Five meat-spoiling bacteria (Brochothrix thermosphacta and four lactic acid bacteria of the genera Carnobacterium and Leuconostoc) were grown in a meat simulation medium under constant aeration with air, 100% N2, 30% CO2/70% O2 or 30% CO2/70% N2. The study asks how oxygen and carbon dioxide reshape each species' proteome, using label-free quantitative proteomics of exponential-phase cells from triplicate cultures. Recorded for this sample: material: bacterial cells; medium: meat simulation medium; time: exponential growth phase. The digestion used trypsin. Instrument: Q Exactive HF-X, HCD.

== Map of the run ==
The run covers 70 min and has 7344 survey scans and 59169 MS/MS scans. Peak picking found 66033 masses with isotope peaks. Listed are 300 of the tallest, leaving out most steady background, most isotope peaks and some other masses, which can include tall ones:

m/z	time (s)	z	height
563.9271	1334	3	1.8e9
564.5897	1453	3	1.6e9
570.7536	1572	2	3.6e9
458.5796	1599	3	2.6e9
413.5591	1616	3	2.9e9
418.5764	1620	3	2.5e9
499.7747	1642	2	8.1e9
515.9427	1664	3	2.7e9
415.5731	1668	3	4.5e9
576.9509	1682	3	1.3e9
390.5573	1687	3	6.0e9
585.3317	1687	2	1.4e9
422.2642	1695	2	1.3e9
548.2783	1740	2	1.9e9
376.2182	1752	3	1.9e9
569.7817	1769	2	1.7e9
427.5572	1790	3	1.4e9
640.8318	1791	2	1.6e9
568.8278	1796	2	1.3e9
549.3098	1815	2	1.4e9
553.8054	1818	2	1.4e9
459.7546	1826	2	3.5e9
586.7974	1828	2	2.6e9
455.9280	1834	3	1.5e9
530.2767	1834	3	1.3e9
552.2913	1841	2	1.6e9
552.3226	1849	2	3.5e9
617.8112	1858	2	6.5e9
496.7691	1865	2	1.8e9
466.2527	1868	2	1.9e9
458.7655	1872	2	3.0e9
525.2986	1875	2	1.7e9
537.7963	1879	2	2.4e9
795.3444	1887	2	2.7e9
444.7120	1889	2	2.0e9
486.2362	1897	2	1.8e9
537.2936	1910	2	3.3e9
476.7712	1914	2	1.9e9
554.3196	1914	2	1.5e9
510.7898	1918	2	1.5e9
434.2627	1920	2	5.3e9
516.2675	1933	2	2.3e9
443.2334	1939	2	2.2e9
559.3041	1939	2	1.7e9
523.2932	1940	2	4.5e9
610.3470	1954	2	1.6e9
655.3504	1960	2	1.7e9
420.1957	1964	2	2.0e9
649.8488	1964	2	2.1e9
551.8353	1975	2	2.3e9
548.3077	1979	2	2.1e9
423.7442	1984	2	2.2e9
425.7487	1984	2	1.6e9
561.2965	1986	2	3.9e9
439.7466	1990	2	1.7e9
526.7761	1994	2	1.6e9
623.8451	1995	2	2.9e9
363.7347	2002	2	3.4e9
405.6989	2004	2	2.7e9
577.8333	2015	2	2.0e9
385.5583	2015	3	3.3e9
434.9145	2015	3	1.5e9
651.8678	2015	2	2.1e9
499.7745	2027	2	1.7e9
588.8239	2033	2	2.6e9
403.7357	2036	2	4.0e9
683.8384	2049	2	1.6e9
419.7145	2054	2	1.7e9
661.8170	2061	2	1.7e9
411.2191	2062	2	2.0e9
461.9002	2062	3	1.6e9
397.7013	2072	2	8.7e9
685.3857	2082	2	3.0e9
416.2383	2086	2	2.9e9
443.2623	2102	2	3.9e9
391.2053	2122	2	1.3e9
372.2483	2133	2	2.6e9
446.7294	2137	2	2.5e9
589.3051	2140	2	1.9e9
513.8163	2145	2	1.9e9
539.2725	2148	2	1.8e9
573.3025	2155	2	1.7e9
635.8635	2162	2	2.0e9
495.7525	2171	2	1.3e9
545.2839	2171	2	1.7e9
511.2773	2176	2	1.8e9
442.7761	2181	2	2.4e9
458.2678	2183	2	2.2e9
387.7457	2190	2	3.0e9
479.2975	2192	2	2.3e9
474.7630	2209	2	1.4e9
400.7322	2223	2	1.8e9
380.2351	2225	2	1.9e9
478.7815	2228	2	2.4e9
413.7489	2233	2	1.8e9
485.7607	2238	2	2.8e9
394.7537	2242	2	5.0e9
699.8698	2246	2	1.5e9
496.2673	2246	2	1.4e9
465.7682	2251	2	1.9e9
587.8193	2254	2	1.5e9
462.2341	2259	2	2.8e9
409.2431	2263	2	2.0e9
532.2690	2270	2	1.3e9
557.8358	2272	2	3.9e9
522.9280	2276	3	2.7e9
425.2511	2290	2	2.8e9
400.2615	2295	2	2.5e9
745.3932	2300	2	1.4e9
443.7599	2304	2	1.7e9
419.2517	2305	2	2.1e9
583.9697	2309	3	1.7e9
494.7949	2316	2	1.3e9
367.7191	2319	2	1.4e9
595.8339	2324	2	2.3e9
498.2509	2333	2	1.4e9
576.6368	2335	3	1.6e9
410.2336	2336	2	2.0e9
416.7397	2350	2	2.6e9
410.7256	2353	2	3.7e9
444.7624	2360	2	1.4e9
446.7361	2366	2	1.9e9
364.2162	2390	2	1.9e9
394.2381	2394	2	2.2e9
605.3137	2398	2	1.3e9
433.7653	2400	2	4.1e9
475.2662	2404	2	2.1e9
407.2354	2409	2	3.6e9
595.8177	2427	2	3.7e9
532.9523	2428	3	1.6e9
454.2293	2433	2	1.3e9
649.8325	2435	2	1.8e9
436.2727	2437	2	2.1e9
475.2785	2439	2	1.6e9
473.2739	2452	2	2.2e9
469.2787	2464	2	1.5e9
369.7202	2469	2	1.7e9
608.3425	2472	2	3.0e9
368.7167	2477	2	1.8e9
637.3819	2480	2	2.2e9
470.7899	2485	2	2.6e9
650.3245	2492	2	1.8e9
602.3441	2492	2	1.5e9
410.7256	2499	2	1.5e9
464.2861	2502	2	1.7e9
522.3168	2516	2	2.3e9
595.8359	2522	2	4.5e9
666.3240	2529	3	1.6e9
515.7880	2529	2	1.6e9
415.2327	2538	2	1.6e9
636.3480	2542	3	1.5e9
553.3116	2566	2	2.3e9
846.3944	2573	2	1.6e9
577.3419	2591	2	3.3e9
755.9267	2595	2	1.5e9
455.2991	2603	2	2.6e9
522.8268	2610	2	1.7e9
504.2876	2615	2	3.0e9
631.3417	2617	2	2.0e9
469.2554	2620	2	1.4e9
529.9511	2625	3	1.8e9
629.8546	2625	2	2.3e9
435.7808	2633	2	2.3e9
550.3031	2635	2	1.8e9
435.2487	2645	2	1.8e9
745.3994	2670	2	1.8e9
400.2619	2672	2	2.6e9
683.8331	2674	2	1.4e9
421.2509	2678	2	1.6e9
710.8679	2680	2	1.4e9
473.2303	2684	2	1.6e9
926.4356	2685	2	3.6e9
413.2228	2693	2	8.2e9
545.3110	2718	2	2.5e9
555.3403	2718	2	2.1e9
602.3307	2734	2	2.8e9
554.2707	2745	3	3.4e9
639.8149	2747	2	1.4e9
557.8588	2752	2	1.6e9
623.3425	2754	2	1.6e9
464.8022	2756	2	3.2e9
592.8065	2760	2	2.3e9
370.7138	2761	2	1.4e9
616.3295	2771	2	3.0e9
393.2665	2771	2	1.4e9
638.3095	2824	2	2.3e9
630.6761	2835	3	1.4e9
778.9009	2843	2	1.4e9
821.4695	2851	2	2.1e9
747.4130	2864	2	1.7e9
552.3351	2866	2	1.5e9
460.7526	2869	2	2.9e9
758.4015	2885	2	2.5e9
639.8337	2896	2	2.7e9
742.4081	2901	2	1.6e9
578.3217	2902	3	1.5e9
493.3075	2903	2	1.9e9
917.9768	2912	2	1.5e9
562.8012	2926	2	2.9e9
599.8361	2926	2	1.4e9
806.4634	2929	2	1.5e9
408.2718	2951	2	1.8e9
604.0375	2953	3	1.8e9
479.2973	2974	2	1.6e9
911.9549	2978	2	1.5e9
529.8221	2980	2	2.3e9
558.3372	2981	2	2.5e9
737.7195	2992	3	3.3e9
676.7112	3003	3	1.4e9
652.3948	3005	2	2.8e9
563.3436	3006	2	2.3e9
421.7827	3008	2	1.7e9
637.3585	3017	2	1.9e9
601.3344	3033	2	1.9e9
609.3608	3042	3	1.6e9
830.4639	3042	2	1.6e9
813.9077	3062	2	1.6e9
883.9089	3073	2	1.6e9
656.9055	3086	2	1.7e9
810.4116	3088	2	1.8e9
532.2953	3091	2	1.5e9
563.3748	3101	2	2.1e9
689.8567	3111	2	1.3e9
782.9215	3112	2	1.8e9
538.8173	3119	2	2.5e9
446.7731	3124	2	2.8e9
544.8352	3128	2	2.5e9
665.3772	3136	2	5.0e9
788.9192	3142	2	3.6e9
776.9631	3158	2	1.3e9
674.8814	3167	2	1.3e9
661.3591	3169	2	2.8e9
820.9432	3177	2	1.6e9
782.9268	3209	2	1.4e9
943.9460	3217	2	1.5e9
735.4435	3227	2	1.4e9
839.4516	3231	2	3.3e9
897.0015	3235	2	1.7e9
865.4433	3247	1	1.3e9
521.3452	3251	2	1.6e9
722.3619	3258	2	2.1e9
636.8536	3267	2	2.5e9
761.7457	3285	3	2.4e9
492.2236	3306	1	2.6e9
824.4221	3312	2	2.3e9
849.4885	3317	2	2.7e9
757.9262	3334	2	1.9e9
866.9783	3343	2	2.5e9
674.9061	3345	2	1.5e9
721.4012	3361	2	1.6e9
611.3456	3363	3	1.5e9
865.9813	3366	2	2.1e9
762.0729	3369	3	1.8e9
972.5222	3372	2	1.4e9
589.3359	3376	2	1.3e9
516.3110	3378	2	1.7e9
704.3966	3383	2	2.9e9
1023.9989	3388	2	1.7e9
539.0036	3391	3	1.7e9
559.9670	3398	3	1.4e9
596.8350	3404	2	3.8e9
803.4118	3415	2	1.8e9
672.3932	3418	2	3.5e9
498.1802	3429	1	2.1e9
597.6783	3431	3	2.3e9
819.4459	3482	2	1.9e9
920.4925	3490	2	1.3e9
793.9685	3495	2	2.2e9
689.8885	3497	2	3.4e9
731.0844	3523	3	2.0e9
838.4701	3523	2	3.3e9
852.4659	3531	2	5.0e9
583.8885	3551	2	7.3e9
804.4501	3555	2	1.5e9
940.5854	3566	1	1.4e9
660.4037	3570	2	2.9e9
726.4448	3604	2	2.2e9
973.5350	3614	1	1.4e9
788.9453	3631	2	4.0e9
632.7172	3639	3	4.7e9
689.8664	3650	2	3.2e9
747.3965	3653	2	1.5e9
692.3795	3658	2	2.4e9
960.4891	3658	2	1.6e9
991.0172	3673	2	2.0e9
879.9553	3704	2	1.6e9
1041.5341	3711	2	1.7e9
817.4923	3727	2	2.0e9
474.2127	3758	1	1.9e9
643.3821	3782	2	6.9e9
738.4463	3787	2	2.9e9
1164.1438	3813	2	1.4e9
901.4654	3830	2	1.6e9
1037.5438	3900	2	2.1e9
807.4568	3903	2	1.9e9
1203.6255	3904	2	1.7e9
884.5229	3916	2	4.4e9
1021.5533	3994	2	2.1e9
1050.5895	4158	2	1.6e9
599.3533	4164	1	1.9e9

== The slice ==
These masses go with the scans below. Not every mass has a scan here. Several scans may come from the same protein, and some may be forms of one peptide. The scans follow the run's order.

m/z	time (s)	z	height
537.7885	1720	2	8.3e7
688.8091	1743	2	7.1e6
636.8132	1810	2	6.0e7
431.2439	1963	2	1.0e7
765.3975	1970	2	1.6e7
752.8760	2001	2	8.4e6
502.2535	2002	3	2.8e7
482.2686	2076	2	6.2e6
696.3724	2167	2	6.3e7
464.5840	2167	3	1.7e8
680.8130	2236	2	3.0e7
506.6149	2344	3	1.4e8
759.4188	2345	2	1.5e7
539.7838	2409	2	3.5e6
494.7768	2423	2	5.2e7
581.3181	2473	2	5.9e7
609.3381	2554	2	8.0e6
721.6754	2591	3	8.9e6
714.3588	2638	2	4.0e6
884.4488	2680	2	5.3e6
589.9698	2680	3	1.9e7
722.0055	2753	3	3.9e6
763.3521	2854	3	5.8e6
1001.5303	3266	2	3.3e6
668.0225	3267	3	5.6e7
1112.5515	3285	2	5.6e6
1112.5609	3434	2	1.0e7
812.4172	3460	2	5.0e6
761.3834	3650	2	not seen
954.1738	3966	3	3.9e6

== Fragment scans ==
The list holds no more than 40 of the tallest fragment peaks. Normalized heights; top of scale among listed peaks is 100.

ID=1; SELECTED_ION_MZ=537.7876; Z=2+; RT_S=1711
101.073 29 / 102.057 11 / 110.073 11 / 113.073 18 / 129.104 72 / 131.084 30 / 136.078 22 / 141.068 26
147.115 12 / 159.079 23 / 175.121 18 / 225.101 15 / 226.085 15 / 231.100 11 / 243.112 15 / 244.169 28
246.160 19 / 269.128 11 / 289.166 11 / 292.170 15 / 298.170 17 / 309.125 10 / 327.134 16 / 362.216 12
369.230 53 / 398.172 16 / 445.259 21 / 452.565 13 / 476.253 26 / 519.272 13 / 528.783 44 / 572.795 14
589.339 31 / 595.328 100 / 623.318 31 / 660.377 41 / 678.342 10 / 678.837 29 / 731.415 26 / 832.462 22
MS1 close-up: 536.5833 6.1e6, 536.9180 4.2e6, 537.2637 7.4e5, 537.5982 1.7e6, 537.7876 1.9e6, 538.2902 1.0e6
Top hit: QNTAALTEAR
Confidence: 0.99
Protein: Zinc-type alcohol dehydrogenase-like protein (CNY62_09460, A0A1D2K872)
Labelled peaks: a(1) = 101.073, immonium E = 102.057, y(1) = 175.121, b(2)-H2O = 225.101, b(2)-NH3 = 226.085, b(2) = 243.112, y(2) = 246.160, b(3)-NH3 = 327.134, b(4)-NH3 = 398.172, y(4) = 476.253, prec-H2O++ = 528.783, y(5) = 589.339, y(6) = 660.377, y(7) = 731.415, y(8) = 832.462

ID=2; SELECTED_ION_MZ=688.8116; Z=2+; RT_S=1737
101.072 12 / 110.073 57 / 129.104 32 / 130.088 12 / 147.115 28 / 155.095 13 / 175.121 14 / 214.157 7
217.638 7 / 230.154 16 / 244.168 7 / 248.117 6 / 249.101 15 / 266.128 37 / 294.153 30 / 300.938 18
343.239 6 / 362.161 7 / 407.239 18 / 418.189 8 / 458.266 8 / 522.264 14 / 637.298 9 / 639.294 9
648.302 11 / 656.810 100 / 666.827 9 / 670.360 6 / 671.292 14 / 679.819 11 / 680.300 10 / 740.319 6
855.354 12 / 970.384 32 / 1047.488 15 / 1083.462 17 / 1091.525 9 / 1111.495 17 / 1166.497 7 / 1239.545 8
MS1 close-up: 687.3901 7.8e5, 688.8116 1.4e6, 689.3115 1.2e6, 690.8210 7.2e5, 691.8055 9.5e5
Top hit: HQNC(+57.02)SIDDIM(+15.99)K
Confidence: 0.99
Protein: DNA topoisomerase 4 subunit A (parC, A0A1D2L5Y2)
Labelled peaks: immonium Q = 101.072, immonium H = 110.073, y(1)-H2O = 129.104, y(1)-NH3 = 130.088, y(1) = 147.115, y(2)-CH4SO = 230.154, b(2)-H2O = 248.117, b(2)-NH3 = 249.101, b(2) = 266.128, y(2) = 294.153, y(3)-CH4SO = 343.239, b(3)-H2O = 362.161, y(3) = 407.239, y(4)-CH4SO = 458.266, y(4) = 522.264, y(5) = 637.298, prec-CH4SO++ = 656.810, prec-NH3++ = 680.300, b(6) = 740.319, b(7) = 855.354, b(8) = 970.384, y(9)-CH4SO = 1047.488, b(9) = 1083.462, y(9) = 1111.495, y(10) = 1239.545

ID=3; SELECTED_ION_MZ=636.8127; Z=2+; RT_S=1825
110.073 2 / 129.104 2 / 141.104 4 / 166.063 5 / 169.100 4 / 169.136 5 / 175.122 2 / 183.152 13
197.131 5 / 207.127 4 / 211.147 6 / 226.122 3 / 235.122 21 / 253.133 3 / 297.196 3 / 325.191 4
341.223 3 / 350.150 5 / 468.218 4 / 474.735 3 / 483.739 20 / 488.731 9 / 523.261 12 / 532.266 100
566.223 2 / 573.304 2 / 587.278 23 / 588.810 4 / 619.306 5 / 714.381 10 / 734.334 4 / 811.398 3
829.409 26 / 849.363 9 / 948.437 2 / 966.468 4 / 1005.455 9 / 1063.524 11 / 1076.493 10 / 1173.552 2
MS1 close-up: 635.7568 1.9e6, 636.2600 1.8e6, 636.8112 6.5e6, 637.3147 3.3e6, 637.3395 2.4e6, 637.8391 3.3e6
Top hit: VPAGVDDGQQMR
Confidence: 0.99
Protein: Chaperone protein DnaJ (dnaJ, A0A1D2LEQ7)
Labelled peaks: a(2) = 169.136, y(1) = 175.122, b(2) = 197.131, internal PAG = 226.122, a(4) = 297.196, b(4) = 325.191, y(11)++ = 587.278, y(5) = 619.306, y(6) = 734.334, y(7) = 849.363, y(8) = 948.437, y(9) = 1005.455, y(10) = 1076.493, y(11) = 1173.552

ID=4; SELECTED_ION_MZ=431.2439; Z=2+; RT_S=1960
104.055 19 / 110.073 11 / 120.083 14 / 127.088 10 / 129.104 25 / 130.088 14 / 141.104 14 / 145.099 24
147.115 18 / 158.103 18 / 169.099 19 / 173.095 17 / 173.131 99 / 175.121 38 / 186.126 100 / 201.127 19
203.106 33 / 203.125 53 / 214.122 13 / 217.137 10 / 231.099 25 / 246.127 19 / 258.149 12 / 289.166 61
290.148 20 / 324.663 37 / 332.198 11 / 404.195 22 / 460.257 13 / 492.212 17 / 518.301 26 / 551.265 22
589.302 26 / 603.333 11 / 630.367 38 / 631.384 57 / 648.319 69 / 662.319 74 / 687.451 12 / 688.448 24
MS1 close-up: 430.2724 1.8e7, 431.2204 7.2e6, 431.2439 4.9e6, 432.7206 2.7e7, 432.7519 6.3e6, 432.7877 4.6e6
Top hit: TEIETIR
Confidence: 0.80
Protein: DNA topoisomerase 4 subunit A (parC, A0A1D2L5Y2), if the peptide is right
Labelled peaks: y(1) = 175.121, a(2) = 203.106, b(2) = 231.099, y(4) = 518.301, y(5) = 631.384

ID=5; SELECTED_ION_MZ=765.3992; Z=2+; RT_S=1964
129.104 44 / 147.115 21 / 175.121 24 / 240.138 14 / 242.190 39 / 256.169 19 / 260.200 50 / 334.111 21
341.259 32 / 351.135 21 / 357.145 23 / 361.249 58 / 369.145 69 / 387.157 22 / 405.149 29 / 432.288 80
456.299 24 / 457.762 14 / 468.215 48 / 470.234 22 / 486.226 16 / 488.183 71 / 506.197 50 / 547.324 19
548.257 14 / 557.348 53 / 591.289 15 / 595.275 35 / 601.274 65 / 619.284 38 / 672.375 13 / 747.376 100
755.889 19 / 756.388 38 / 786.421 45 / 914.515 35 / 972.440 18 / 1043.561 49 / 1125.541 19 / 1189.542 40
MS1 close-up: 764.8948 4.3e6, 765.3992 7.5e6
Top hit: LKVPAGVDDGQQM(+15.99)R
Confidence: 0.60
Protein: Chaperone protein DnaJ (dnaJ, A0A1D2LEQ7), if the peptide is right
Labelled peaks: y(1) = 175.121, b(2) = 242.190, b(3) = 341.259, y(11)++ = 595.275, prec-H2O++ = 756.388, y(11)-CH4SO = 1125.541, y(11) = 1189.542

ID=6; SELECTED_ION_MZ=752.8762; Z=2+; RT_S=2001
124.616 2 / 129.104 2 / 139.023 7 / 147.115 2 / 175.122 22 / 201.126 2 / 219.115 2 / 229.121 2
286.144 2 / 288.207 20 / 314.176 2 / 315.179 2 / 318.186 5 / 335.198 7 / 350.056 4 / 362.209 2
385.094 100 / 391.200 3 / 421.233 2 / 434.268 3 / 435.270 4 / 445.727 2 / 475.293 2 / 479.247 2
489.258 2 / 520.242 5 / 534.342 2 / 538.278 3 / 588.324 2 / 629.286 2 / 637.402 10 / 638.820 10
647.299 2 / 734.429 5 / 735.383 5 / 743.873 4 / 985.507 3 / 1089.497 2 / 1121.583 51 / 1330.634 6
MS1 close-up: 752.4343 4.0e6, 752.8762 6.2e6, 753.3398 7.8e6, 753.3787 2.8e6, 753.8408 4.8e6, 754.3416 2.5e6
Top hit: VEGISEVRDETDR
Confidence: 0.99
Protein: DNA topoisomerase 4 subunit A (parC, A0A1D2L5Y2)
Labelled peaks: y(1) = 175.122, a(2) = 201.126, b(2) = 229.121, b(3) = 286.144, y(3) = 391.200, y(7)++ = 445.727, y(4) = 520.242, y(11)++ = 638.820, prec-H2O++ = 743.873, b(9) = 985.507, y(9)-NH3 = 1089.497, b(12) = 1330.634

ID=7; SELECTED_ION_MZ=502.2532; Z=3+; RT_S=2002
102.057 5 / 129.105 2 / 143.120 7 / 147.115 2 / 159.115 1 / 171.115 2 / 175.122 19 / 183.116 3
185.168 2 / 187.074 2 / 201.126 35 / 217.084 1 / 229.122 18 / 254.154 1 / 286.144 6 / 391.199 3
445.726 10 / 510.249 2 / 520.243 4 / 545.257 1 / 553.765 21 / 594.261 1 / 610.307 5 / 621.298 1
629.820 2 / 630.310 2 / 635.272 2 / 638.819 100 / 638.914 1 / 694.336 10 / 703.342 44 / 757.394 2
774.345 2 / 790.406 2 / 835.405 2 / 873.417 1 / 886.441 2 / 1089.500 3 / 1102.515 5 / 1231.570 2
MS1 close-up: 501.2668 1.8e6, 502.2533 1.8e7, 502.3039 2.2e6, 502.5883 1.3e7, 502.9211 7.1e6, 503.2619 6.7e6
The same neutral mass as scan 6, at another charge and at about the same time. The peaks in common include scan 6's b(2), b(3), y(1), y(3), y(4), y(7)++ and y(11)++.
Top hit: VEGISEVRDETDR
Confidence: 0.99
Protein: DNA topoisomerase 4 subunit A (parC, A0A1D2L5Y2)
Labelled peaks: immonium E = 102.057, internal GI-CO = 143.120, internal GI = 171.115, y(1) = 175.122, internal EG = 187.074, a(2) = 201.126, internal SE = 217.084, b(2) = 229.122, b(3) = 286.144, y(3) = 391.199, y(7)++ = 445.726, y(8)++ = 510.249, y(4) = 520.243, y(9)-NH3++ = 545.257, y(9)++ = 553.765, y(10)++ = 610.307, y(11)-H2O++ = 629.820, y(11)-NH3++ = 630.310, y(5) = 635.272, y(11)++ = 638.819, y(12)-H2O++ = 694.336, y(12)++ = 703.342, y(6)-NH3 = 774.345, y(7)-NH3 = 873.417, y(9)-NH3 = 1089.500

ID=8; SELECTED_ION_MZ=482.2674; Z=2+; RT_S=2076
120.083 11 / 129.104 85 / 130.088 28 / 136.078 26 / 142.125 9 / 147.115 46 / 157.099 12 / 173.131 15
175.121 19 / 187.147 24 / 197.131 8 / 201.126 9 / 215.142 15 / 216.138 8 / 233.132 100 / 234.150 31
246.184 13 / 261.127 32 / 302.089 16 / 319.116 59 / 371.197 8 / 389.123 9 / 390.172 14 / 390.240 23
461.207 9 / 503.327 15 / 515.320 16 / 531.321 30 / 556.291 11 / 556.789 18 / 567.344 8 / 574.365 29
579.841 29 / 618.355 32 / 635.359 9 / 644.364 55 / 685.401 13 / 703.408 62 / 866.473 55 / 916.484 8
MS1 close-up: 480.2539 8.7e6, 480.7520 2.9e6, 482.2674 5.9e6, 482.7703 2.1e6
Top hit: PYEALGVSK
Confidence: 0.99
Protein: Chaperone protein DnaJ (dnaJ, A0A1D2LEQ7)
Labelled peaks: y(1)-H2O = 129.104, y(1)-NH3 = 130.088, immonium Y = 136.078, y(1) = 147.115, internal GV = 157.099, y(2)-H2O = 216.138, a(2) = 233.132, y(2) = 234.150, b(2) = 261.127, internal EALG = 371.197, b(3) = 390.172, y(4) = 390.240, b(4) = 461.207, y(5) = 503.327, y(6) = 574.365, y(7)-H2O = 685.401, y(7) = 703.408, y(8) = 866.473

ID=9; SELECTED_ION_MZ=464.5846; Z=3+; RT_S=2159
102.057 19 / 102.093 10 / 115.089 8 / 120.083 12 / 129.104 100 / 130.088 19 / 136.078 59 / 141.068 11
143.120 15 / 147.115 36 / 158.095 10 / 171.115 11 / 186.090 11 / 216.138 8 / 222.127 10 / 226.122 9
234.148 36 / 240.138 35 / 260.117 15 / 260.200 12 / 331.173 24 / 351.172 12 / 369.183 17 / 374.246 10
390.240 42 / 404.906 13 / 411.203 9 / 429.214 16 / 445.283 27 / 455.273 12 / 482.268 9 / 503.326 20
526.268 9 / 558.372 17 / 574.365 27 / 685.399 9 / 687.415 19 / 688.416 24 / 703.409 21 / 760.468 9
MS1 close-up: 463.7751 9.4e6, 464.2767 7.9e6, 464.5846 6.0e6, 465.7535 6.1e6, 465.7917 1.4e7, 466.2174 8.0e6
Relative to scan 8, the neutral mass is about 428.21 Da heavier. Shared peaks include that scan's y(1), y(2), y(4), y(5), y(6) and y(7).
Top hit: ANKDPYEALGVSK
Confidence: 0.99
Protein: Chaperone protein DnaJ (dnaJ, A0A1D2LEQ7)
Labelled peaks: immonium E = 102.057, y(1)-H2O = 129.104, y(1)-NH3 = 130.088, immonium Y = 136.078, internal LG-CO = 143.120, y(1) = 147.115, a(2) = 158.095, internal LG = 171.115, b(2) = 186.090, y(2)-H2O = 216.138, y(2) = 234.148, y(4) = 390.240, b(4)-H2O = 411.203, b(4) = 429.214, y(9)++ = 482.268, y(5) = 503.326, b(5) = 526.268, y(6) = 574.365, y(7)-H2O = 685.399, y(7) = 703.409

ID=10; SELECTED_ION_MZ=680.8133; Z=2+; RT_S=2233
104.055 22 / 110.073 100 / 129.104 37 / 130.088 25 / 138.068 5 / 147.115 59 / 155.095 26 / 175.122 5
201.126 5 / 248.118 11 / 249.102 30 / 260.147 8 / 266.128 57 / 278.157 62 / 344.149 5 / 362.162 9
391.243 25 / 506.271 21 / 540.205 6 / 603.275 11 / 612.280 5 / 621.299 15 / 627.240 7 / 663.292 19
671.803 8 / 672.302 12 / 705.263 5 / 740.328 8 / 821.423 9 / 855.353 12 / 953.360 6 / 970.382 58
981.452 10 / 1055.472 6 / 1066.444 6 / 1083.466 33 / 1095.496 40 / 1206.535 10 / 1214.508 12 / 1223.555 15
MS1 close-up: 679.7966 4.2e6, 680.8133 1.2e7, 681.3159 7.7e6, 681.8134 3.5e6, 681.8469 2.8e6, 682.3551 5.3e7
Against scan 2, this peptide measures about 16.00 Da lighter. Recurring here: that scan's b(2), b(6), b(7), b(8), b(9) and y(1). Shifted by that mass: that scan's y(2) to 278.157, y(3) to 391.243, y(4) to 506.271, y(5) to 621.299, y(9) to 1095.496.
Top hit: HQNC(+57.02)SIDDIMK
Confidence: 0.99
Protein: DNA topoisomerase 4 subunit A (parC, A0A1D2L5Y2)
Labelled peaks: immonium M = 104.055, immonium H = 110.073, y(1)-H2O = 129.104, y(1)-NH3 = 130.088, y(1) = 147.115, internal SI = 201.126, b(2)-H2O = 248.118, b(2)-NH3 = 249.102, y(2)-H2O = 260.147, b(2) = 266.128, y(2) = 278.157, internal IDD = 344.149, b(3)-H2O = 362.162, y(3) = 391.243, y(4) = 506.271, b(4) = 540.205, y(10)-H2O++ = 603.275, y(10)++ = 612.280, y(5) = 621.299, b(5) = 627.240, prec-H2O++ = 671.803, prec-NH3++ = 672.302, b(6) = 740.328, y(7) = 821.423, b(7) = 855.353, b(8)-NH3 = 953.360, b(8) = 970.382, y(8) = 981.452, a(9) = 1055.472, b(9)-NH3 = 1066.444, b(9) = 1083.466, y(9) = 1095.496, y(10)-NH3 = 1206.535, b(10) = 1214.508, y(10) = 1223.555

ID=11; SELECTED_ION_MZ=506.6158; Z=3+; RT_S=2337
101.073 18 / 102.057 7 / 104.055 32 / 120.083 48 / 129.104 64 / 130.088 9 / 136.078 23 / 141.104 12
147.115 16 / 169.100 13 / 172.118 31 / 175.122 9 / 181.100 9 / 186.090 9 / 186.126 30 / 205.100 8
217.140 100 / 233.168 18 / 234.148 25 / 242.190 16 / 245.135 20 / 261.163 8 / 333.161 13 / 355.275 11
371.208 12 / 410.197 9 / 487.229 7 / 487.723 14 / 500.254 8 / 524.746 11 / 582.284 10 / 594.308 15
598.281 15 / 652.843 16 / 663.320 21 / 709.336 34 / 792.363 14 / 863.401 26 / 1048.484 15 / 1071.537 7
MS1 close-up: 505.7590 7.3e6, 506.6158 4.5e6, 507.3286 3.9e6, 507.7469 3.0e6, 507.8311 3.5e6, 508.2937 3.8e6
Top hit: LKIPAGTQN(+0.98)GTNFR
Confidence: 0.85
Protein: Chaperone protein DnaJ (dnaJ, A0A1D2LEQ7)
Labelled peaks: immonium Q = 101.073, immonium F = 120.083, y(1) = 175.122, b(2) = 242.190, b(3) = 355.275, y(7)-H2O++ = 410.197, y(10)-H2O++ = 524.746, y(11)++ = 582.284, y(5) = 594.308, y(6) = 709.336

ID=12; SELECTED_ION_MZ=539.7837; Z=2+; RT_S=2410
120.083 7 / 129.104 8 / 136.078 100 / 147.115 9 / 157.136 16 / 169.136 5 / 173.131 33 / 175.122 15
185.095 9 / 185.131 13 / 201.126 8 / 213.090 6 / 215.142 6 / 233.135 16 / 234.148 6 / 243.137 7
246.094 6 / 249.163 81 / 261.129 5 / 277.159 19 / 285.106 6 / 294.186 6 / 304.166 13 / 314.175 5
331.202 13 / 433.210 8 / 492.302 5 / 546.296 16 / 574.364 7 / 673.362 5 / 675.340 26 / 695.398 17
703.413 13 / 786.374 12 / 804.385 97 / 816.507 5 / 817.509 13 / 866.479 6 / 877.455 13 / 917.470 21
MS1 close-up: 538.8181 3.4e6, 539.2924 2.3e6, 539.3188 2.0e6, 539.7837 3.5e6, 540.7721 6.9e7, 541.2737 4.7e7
Against scan 8, this peptide measures about 115.03 Da heavier. Recurring here: scan 8's y(1), y(2), y(6), y(7) and y(8).
Top hit: DPYEALGVSK
Confidence: 0.90
Protein: Chaperone protein DnaJ (dnaJ, A0A1D2LEQ7)
Labelled peaks: y(1)-H2O = 129.104, immonium Y = 136.078, y(1) = 147.115, a(2) = 185.095, b(2) = 213.090, y(2) = 234.148, internal EAL = 314.175, y(6) = 574.364, y(7) = 703.413, y(8) = 866.479
Looks chimeric with: YLEELEER, 2+, precursor 540.77. Ions: y(1) = 175.122, b(2) = 277.159, y(2) = 304.166, y(3) = 433.210, y(4) = 546.296, y(5) = 675.340, y(6) = 804.385, y(7) = 917.470

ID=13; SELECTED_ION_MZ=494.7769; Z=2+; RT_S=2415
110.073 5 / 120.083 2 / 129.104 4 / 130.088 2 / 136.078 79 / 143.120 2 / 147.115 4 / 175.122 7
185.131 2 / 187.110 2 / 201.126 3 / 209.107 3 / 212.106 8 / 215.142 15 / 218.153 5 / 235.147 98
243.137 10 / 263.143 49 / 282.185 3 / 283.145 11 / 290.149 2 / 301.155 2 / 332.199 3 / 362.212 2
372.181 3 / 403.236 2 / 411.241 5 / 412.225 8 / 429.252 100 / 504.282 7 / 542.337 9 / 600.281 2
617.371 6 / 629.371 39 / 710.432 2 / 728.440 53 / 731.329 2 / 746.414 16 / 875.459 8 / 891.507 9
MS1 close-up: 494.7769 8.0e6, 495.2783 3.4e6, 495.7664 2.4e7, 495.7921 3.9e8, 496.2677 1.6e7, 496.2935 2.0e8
Top hit: IEELTIDR
Confidence: 0.90
Protein: DNA topoisomerase 4 subunit A (parC, A0A1D2L5Y2)
Labelled peaks: y(1) = 175.122, a(2) = 215.142, b(2) = 243.137, y(2) = 290.149, b(3) = 372.181, y(3) = 403.236, y(4) = 504.282, y(5) = 617.371, y(6) = 746.414, y(7) = 875.459

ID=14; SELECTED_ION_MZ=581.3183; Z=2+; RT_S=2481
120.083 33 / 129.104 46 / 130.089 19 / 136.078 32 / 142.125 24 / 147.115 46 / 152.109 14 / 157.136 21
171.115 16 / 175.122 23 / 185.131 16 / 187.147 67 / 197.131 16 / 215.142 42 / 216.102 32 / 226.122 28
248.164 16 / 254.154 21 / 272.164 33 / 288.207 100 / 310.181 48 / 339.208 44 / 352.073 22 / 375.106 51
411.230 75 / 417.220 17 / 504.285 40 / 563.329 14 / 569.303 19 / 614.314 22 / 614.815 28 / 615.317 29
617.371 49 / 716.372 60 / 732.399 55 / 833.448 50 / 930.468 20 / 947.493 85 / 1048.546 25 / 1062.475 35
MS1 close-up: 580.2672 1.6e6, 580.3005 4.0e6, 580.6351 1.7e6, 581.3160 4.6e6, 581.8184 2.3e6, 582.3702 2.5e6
Top hit: LTNTDITDLR
Confidence: 0.99
Protein: DNA topoisomerase 4 subunit A (parC, A0A1D2L5Y2)
Labelled peaks: y(1) = 175.122, a(2) = 187.147, b(2)-H2O = 197.131, b(2) = 215.142, internal TN = 216.102, y(2) = 288.207, y(4) = 504.285, y(5) = 617.371, y(6) = 732.399, y(7) = 833.448, y(8)-NH3 = 930.468, y(8) = 947.493, y(9) = 1048.546

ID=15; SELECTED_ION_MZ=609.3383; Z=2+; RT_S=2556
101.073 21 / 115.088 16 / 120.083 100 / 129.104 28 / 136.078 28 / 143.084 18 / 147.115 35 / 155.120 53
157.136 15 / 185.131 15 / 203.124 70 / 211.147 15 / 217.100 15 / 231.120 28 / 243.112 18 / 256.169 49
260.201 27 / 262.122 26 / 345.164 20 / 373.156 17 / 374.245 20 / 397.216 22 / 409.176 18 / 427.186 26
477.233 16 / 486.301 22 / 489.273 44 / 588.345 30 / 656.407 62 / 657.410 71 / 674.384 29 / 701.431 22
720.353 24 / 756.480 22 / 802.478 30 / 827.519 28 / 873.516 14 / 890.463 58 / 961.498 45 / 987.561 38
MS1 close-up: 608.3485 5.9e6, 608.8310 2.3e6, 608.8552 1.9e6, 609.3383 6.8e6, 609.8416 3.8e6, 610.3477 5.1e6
Top hit: VMNATLVN(+0.98)NLK
Confidence: 0.90
Competing matches: VMNATLVNN(+0.98)LK, probability 0.05
Protein: DNA topoisomerase 4 subunit A (parC, A0A1D2L5Y2)
Labelled peaks, assuming the first: y(1)-H2O = 129.104, y(1) = 147.115, a(2) = 203.124, b(2) = 231.120, y(2) = 260.201, b(3) = 345.164, y(3) = 374.245, y(4) = 489.273, y(5) = 588.345, y(6) = 701.431, y(7) = 802.478, y(8) = 873.516, y(9) = 987.561

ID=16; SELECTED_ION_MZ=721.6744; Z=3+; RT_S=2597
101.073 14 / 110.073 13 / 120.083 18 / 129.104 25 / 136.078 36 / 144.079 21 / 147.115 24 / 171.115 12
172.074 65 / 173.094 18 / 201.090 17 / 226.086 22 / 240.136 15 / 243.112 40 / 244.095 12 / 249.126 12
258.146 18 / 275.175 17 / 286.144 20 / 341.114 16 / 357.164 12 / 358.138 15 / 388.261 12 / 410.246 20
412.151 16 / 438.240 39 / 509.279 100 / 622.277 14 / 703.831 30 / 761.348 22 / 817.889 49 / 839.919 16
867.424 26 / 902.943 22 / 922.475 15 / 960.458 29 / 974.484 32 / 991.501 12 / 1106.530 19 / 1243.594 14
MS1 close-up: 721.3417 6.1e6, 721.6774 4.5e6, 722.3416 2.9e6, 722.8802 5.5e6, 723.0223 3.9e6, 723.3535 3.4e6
Top hit: NGADAVIDYHDNMTEQLQK at M+1
Confidence: 0.99
Protein: Zinc-type alcohol dehydrogenase-like protein (CNY62_09460, A0A1D2K872)
Labelled peaks: immonium Q = 101.073, immonium H = 110.073, y(1)-H2O = 129.104, immonium Y = 136.078, a(2) = 144.079, y(1) = 147.115, internal AV = 171.115, b(2) = 172.074, b(3)-NH3 = 226.086, b(3) = 243.112, internal GAD = 244.095, y(2)-NH3 = 258.146, y(2) = 275.175, internal DAV = 286.144, b(4)-NH3 = 341.114, b(4) = 358.138, y(3) = 388.261, b(5)-NH3 = 412.151, y(11)++ = 703.831, y(12)++ = 761.348, y(13)++ = 817.889, y(14)++ = 867.424, y(15)++ = 902.943, y(16)++ = 960.458, y(8)-NH3 = 974.484, y(8) = 991.501, y(9) = 1106.530, y(10) = 1243.594

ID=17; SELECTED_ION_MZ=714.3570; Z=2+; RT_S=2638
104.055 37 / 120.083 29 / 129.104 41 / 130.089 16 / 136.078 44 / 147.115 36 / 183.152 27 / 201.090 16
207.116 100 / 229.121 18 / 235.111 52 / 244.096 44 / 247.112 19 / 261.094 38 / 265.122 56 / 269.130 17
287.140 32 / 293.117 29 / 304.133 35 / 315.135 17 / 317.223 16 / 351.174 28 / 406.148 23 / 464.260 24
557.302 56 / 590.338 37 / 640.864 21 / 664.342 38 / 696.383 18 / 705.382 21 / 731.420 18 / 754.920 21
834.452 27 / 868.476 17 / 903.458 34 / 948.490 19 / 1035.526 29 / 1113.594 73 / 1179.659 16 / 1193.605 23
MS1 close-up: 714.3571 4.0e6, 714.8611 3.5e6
Top hit: SFSASNGIAELGM(+15.99)K
Confidence: 0.99
Protein: DNA topoisomerase 4 subunit A (parC, A0A1D2L5Y2)
Labelled peaks: immonium M = 104.055, immonium F = 120.083, y(1)-H2O = 129.104, y(1)-NH3 = 130.089, y(1) = 147.115, a(2) = 207.116, b(2) = 235.111, b(3)-H2O = 304.133, y(3) = 351.174, y(4) = 464.260, y(6) = 664.342, y(8) = 834.452, y(9) = 948.490, y(10) = 1035.526, y(12) = 1193.605

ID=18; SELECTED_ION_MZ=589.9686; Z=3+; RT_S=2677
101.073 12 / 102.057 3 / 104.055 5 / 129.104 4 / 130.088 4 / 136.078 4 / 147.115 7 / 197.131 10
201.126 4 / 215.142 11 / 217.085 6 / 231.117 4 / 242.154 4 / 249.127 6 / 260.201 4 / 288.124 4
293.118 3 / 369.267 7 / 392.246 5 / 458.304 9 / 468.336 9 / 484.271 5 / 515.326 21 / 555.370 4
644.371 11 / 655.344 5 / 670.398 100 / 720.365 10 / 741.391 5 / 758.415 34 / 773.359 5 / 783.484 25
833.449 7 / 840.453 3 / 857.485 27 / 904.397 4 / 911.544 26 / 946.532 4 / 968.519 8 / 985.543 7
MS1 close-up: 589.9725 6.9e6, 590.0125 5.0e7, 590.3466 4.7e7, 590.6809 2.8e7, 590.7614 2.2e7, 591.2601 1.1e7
Top hit: EISEAYEILSDDQKK
Confidence: 0.90
Protein: Chaperone protein DnaJ (dnaJ, A0A1D2LEQ7)
Labelled peaks: immonium Q = 101.073, a(1) = 102.057, y(1)-H2O = 129.104, y(1)-NH3 = 130.088, immonium Y = 136.078, y(1) = 147.115, a(2) = 215.142, y(11)++ = 655.344, y(6) = 720.365, y(7) = 833.449, y(8) = 946.532

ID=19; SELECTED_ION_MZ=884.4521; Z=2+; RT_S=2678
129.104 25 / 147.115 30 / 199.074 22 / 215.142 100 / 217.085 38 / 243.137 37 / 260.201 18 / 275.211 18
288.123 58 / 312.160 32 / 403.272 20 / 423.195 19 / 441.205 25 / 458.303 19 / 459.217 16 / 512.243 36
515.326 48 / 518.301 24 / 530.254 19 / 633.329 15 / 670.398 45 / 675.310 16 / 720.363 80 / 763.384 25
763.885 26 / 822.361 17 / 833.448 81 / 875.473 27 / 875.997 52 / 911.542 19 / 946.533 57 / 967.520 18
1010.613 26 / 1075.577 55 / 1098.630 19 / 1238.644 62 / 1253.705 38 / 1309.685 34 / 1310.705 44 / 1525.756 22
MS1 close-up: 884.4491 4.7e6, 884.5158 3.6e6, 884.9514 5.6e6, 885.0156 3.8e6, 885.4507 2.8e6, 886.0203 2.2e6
The same neutral mass as scan 18, at another charge and at about the same time. Shared peaks include scan 18's y(1), y(6), y(7) and y(8).
Top hit: EISEAYEILSDDQKK
Confidence: 0.99
Protein: Chaperone protein DnaJ (dnaJ, A0A1D2LEQ7)
Labelled peaks: y(1)-H2O = 129.104, y(1) = 147.115, internal SE-H2O = 199.074, a(2) = 215.142, internal SE = 217.085, b(2) = 243.137, y(2) = 275.211, internal SEA = 288.123, b(3)-H2O = 312.160, y(3) = 403.272, b(4)-H2O = 441.205, b(4) = 459.217, b(5)-H2O = 512.243, y(4) = 518.301, b(5) = 530.254, y(5) = 633.329, b(6)-H2O = 675.310, y(6) = 720.363, y(13)++ = 763.384, y(13)++ iso1 = 763.885, b(7) = 822.361, y(7) = 833.448, y(8) = 946.533, y(9) = 1075.577, y(10) = 1238.644, y(11) = 1309.685, y(13) = 1525.756

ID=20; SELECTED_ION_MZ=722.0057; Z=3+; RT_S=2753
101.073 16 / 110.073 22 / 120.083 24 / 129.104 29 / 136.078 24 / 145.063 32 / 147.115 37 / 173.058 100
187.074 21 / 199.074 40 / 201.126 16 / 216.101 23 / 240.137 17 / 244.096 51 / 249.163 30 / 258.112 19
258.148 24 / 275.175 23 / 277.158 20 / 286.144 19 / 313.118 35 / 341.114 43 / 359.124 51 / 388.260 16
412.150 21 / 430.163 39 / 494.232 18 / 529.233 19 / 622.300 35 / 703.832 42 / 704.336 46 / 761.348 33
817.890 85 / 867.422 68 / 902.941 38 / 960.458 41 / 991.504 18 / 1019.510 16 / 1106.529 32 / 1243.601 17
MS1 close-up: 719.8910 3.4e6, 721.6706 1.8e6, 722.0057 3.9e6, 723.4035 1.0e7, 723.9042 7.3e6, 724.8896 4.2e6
Top hit: N(+0.98)GADAVIDYHDNMTEQLQK at M+1
Confidence: 0.90
Protein: Zinc-type alcohol dehydrogenase-like protein (CNY62_09460, A0A1D2K872)
Labelled peaks: immonium Q = 101.073, immonium H = 110.073, y(1)-H2O = 129.104, immonium Y = 136.078, a(2) = 145.063, y(1) = 147.115, b(2) = 173.058, internal AD = 187.074, a(3) = 216.101, b(3) = 244.096, internal EQ = 258.112, y(2)-NH3 = 258.148, y(2) = 275.175, internal DAV = 286.144, b(4)-H2O = 341.114, b(4) = 359.124, y(3) = 388.260, b(5)-H2O = 412.150, b(5) = 430.163, b(6) = 529.233, y(10)++ = 622.300, y(11)++ = 703.832, y(11)++ iso1 = 704.336, y(12)++ = 761.348, y(13)++ = 817.890, y(14)++ = 867.422, y(15)++ = 902.941, y(16)++ = 960.458, y(8) = 991.504, y(9) = 1106.529, y(10) = 1243.601

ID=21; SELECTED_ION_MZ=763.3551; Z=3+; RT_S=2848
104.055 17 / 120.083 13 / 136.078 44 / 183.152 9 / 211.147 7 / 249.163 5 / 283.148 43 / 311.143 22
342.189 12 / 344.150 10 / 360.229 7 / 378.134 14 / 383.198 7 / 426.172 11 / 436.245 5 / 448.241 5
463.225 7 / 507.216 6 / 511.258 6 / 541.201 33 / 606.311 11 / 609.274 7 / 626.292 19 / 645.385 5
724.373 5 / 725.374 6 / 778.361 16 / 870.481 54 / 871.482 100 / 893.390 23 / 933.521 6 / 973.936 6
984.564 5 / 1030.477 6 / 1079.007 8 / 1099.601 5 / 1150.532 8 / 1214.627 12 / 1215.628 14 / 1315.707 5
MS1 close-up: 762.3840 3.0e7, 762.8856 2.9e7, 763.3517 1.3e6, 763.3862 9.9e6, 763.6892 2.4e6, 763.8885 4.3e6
Top hit: MPLIEMHGNN(+0.98)GSIDGDSAAAMR
Confidence: 0.80
Competing matches: MPLIEMHGN(+0.98)NGSIDGDSAAAMR, probability 0.10
Protein: DNA topoisomerase 4 subunit A (parC, A0A1D2L5Y2)
Labelled peaks, assuming the first: immonium M = 104.055, b(3) = 342.189, y(4) = 448.241, y(6) = 606.311, y(8) = 778.361, y(9) = 893.390, y(19)++ = 973.936, y(20)++ = 1030.477, y(21)++ = 1079.007, y(12) = 1150.532

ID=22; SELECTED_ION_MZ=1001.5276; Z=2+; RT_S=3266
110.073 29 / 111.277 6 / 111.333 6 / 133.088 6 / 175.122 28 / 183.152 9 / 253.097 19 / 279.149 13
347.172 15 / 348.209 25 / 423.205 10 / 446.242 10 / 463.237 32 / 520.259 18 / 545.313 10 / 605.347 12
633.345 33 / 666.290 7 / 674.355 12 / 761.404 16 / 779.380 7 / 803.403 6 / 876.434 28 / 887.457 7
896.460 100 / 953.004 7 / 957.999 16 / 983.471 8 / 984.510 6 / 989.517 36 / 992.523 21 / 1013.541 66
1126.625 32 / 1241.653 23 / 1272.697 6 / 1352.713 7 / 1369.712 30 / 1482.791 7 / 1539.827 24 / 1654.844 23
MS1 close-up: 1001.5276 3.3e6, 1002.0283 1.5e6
Top hit: PIHDGIQDLPLEEVVGDR
Confidence: 0.99
Protein: DNA topoisomerase 4 subunit A (parC, A0A1D2L5Y2)
Labelled peaks: immonium H = 110.073, y(1) = 175.122, a(2) = 183.152, internal HD = 253.097, y(3) = 347.172, b(3) = 348.209, internal IHDG = 423.205, y(4) = 446.242, b(4) = 463.237, b(5) = 520.259, y(5) = 545.313, a(6) = 605.347, b(6) = 633.345, y(6) = 674.355, b(7) = 761.404, y(7) = 803.403, b(8) = 876.434, y(16)-H2O++ = 887.457, y(16)++ = 896.460, y(17)++ = 953.004, b(9) = 989.517, prec-H2O++ = 992.523, y(9) = 1013.541, y(10) = 1126.625, y(11) = 1241.653, y(12) = 1369.712, y(13) = 1482.791, y(14) = 1539.827, y(15) = 1654.844

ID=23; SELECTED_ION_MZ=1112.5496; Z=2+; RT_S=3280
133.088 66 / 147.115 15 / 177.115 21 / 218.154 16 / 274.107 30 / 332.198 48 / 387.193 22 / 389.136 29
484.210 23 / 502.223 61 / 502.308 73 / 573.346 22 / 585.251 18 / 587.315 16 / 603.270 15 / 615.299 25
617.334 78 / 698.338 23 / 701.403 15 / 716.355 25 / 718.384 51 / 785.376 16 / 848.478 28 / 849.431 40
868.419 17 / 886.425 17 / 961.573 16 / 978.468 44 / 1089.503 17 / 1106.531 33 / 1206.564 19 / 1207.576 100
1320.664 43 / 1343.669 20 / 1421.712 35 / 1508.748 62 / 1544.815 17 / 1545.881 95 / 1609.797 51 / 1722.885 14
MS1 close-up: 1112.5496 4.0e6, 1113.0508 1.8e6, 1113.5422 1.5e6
Top hit: LDSGELTSTLTQEMTN(+0.98)GINAK
Confidence: 0.99
Protein: Zinc-type alcohol dehydrogenase-like protein (CNY62_09460, A0A1D2K872)
Labelled peaks: y(1) = 147.115, y(2) = 218.154, internal SGE = 274.107, y(3) = 332.198, internal SGEL = 387.193, internal DSGE = 389.136, b(5)-H2O = 484.210, b(5) = 502.223, y(5) = 502.308, y(6) = 617.334, b(7) = 716.355, y(7) = 718.384, b(8)-H2O = 785.376, y(8) = 849.431, b(9)-H2O = 886.425, y(9) = 978.468, y(10)-NH3 = 1089.503, y(10) = 1106.531, y(11) = 1207.576, y(12) = 1320.664, y(13) = 1421.712, y(14) = 1508.748, y(15) = 1609.797, y(16) = 1722.885

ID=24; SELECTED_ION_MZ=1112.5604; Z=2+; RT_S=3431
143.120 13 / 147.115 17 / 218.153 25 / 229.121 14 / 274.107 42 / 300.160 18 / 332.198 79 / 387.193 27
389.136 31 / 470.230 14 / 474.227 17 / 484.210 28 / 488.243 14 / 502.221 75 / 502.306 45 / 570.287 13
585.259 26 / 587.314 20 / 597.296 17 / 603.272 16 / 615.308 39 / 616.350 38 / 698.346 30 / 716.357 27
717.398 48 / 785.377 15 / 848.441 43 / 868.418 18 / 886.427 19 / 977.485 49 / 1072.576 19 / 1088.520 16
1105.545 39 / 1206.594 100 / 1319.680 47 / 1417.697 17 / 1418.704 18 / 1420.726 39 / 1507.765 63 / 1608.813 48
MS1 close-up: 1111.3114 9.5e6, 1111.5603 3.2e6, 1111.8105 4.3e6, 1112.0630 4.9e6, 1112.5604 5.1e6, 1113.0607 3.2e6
Top hit: LDSGELTSTLTQEMTNGINAK at M+1
Confidence: 0.99
Protein: Zinc-type alcohol dehydrogenase-like protein (CNY62_09460, A0A1D2K872)
Labelled peaks: y(1) = 147.115, y(2) = 218.153, b(2) = 229.121, internal SGE = 274.107, internal GEL = 300.160, y(3) = 332.198, internal SGEL = 387.193, internal DSGE = 389.136, a(5) = 474.227, b(5)-H2O = 484.210, b(5) = 502.221, y(5) = 502.306, a(6) = 587.314, b(6)-H2O = 597.296, b(6) = 615.308, y(6) = 616.350, b(7)-H2O = 698.346, b(7) = 716.357, y(7) = 717.398, b(8)-H2O = 785.377, y(8) = 848.441, b(9)-H2O = 886.427, y(9) = 977.485, y(10)-NH3 = 1088.520, y(10) = 1105.545, y(11) = 1206.594, y(12) = 1319.680, y(13) = 1420.726, y(14) = 1507.765, y(15) = 1608.813

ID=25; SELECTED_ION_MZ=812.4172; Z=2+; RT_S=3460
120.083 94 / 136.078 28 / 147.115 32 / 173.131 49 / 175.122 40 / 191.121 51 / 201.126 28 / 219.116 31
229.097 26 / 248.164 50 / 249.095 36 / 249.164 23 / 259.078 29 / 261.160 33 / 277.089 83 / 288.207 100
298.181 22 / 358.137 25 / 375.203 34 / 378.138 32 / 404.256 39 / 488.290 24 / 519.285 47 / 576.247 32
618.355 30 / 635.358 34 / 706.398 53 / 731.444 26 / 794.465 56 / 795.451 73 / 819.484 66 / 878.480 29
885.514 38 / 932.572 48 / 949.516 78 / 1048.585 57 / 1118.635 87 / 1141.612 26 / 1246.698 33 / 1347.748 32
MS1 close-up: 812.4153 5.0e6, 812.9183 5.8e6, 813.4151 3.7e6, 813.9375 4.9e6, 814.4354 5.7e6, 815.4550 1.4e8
Top hit: M(+15.99)ETQGEILAFIAER
Confidence: 0.99
Protein: Zinc-type alcohol dehydrogenase-like protein (CNY62_09460, A0A1D2K872)
Labelled peaks: immonium F = 120.083, y(1) = 175.122, internal AF-CO = 191.121, internal AF = 219.116, a(2) = 249.095, b(2)-H2O = 259.078, b(2) = 277.089, y(3) = 375.203, b(3) = 378.138, y(4) = 488.290, y(5) = 635.358, y(6) = 706.398, y(7) = 819.484, y(8) = 932.572, y(10) = 1118.635, y(11) = 1246.698, y(12) = 1347.748

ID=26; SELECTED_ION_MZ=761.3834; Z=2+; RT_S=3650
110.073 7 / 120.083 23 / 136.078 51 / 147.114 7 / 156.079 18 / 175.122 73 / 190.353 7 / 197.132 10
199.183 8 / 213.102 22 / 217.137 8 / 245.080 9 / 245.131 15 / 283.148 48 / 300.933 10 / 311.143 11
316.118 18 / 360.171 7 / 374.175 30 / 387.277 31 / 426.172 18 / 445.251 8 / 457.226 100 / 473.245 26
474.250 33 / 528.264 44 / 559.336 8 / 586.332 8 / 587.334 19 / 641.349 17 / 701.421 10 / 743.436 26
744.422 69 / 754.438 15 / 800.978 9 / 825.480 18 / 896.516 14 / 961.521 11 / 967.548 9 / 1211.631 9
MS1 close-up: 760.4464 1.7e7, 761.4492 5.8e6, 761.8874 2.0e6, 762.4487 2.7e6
Top hit: YFDEAAALIAPFGH
Confidence: 0.99
Protein: Zinc-type alcohol dehydrogenase-like protein (CNY62_09460, A0A1D2K872)
Labelled peaks: immonium H = 110.073, immonium F = 120.083, immonium Y = 136.078, y(1) = 156.079, y(2) = 213.102, internal PF-CO = 217.137, internal DE = 245.080, internal PF = 245.131, a(2) = 283.148, b(2) = 311.143, internal DEA = 316.118, y(3) = 360.171, b(3) = 426.172, y(4) = 457.226, y(5) = 528.264, y(6) = 641.349, y(7) = 754.438, y(8) = 825.480, y(9) = 896.516, y(10) = 967.548, y(12) = 1211.631

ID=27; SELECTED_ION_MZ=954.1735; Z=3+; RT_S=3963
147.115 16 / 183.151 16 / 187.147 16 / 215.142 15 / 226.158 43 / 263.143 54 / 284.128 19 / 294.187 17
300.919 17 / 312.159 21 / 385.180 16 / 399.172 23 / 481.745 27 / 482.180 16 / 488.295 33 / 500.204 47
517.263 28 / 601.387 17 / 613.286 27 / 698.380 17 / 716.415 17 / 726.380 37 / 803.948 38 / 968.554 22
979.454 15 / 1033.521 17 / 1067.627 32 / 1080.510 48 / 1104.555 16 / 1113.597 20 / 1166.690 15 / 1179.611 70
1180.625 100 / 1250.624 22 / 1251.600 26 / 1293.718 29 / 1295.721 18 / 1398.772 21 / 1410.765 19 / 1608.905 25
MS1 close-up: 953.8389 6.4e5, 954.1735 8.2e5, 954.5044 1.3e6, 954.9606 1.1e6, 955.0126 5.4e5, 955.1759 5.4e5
Top hit: APHNISAAEAAAM(+15.99)PLTALTAYELLFEK at M+1
Confidence: 0.90
Protein: Zinc-type alcohol dehydrogenase-like protein (CNY62_09460, A0A1D2K872)
Labelled peaks: y(1) = 147.115, b(10)++ = 481.745, b(11)++ = 517.263, b(11) = 1033.521, b(12) = 1104.555, y(9) = 1113.597, b(13) = 1251.600, y(12) = 1398.772, y(14) = 1608.905

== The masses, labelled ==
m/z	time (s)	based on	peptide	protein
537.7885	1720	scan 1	QNTAALTEAR	Zinc-type alcohol dehydrogenase-like protein (A0A1D2K872)
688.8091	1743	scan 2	HQNC(+57.02)SIDDIM(+15.99)K	parC
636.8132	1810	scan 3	VPAGVDDGQQMR	dnaJ
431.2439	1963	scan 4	TEIETIR (uncertain)	parC, if the peptide is right
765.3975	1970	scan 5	LKVPAGVDDGQQM(+15.99)R (uncertain)	dnaJ, if the peptide is right
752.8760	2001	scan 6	VEGISEVRDETDR	parC
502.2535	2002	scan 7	VEGISEVRDETDR	parC
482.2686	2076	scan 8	PYEALGVSK	dnaJ
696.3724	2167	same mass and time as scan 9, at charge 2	ANKDPYEALGVSK	dnaJ
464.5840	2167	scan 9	ANKDPYEALGVSK	dnaJ
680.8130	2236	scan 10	HQNC(+57.02)SIDDIMK	parC
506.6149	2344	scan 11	LKIPAGTQN(+0.98)GTNFR	dnaJ
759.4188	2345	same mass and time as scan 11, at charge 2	LKIPAGTQN(+0.98)GTNFR	dnaJ
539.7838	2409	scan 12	DPYEALGVSK	dnaJ
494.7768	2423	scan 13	IEELTIDR	parC
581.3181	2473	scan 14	LTNTDITDLR	parC
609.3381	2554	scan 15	VMNATLVN(+0.98)NLK (site uncertain)	parC
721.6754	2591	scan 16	NGADAVIDYHDNMTEQLQK at M+1	Zinc-type alcohol dehydrogenase-like protein (A0A1D2K872)
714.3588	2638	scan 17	SFSASNGIAELGM(+15.99)K	parC
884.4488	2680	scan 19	EISEAYEILSDDQKK	dnaJ
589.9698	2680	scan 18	EISEAYEILSDDQKK	dnaJ
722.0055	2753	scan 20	N(+0.98)GADAVIDYHDNMTEQLQK at M+1	Zinc-type alcohol dehydrogenase-like protein (A0A1D2K872)
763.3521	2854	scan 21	MPLIEMHGNN(+0.98)GSIDGDSAAAMR (site uncertain)	parC
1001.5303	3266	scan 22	PIHDGIQDLPLEEVVGDR	parC
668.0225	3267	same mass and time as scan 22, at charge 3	PIHDGIQDLPLEEVVGDR	parC
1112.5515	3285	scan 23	LDSGELTSTLTQEMTN(+0.98)GINAK	Zinc-type alcohol dehydrogenase-like protein (A0A1D2K872)
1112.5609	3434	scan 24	LDSGELTSTLTQEMTNGINAK at M+1	Zinc-type alcohol dehydrogenase-like protein (A0A1D2K872)
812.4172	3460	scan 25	M(+15.99)ETQGEILAFIAER	Zinc-type alcohol dehydrogenase-like protein (A0A1D2K872)
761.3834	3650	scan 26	YFDEAAALIAPFGH	Zinc-type alcohol dehydrogenase-like protein (A0A1D2K872)
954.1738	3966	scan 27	APHNISAAEAAAM(+15.99)PLTALTAYELLFEK at M+1	Zinc-type alcohol dehydrogenase-like protein (A0A1D2K872)

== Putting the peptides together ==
- Scans 1, 16, 20, 23, 24, 25, 26 and 27: 6 peptides of Zinc-type alcohol dehydrogenase-like protein (CNY62_09460, A0A1D2K872). These scans cover residues 57-66, 118-144, 198-216, 234-247 and 285-319 of its 347 residues.
- Scans 2, 6, 7, 10, 13, 14, 15, 17, 21 and 22: 8 peptides of DNA topoisomerase 4 subunit A (parC, A0A1D2L5Y2). These scans cover residues 2-19, 99-120, 199-209, 284-296, 430-439, 461-471, 489-496 and 522-535 of its 809 residues. Scan 4 may belong here too.
- Scans 3, 8, 9, 11, 12, 18 and 19: 6 peptides of Chaperone protein DnaJ (dnaJ, A0A1D2LEQ7). These scans cover residues 2-14, 48-62, 163-174 and 238-251 of its 315 residues. Scan 5 may belong here too.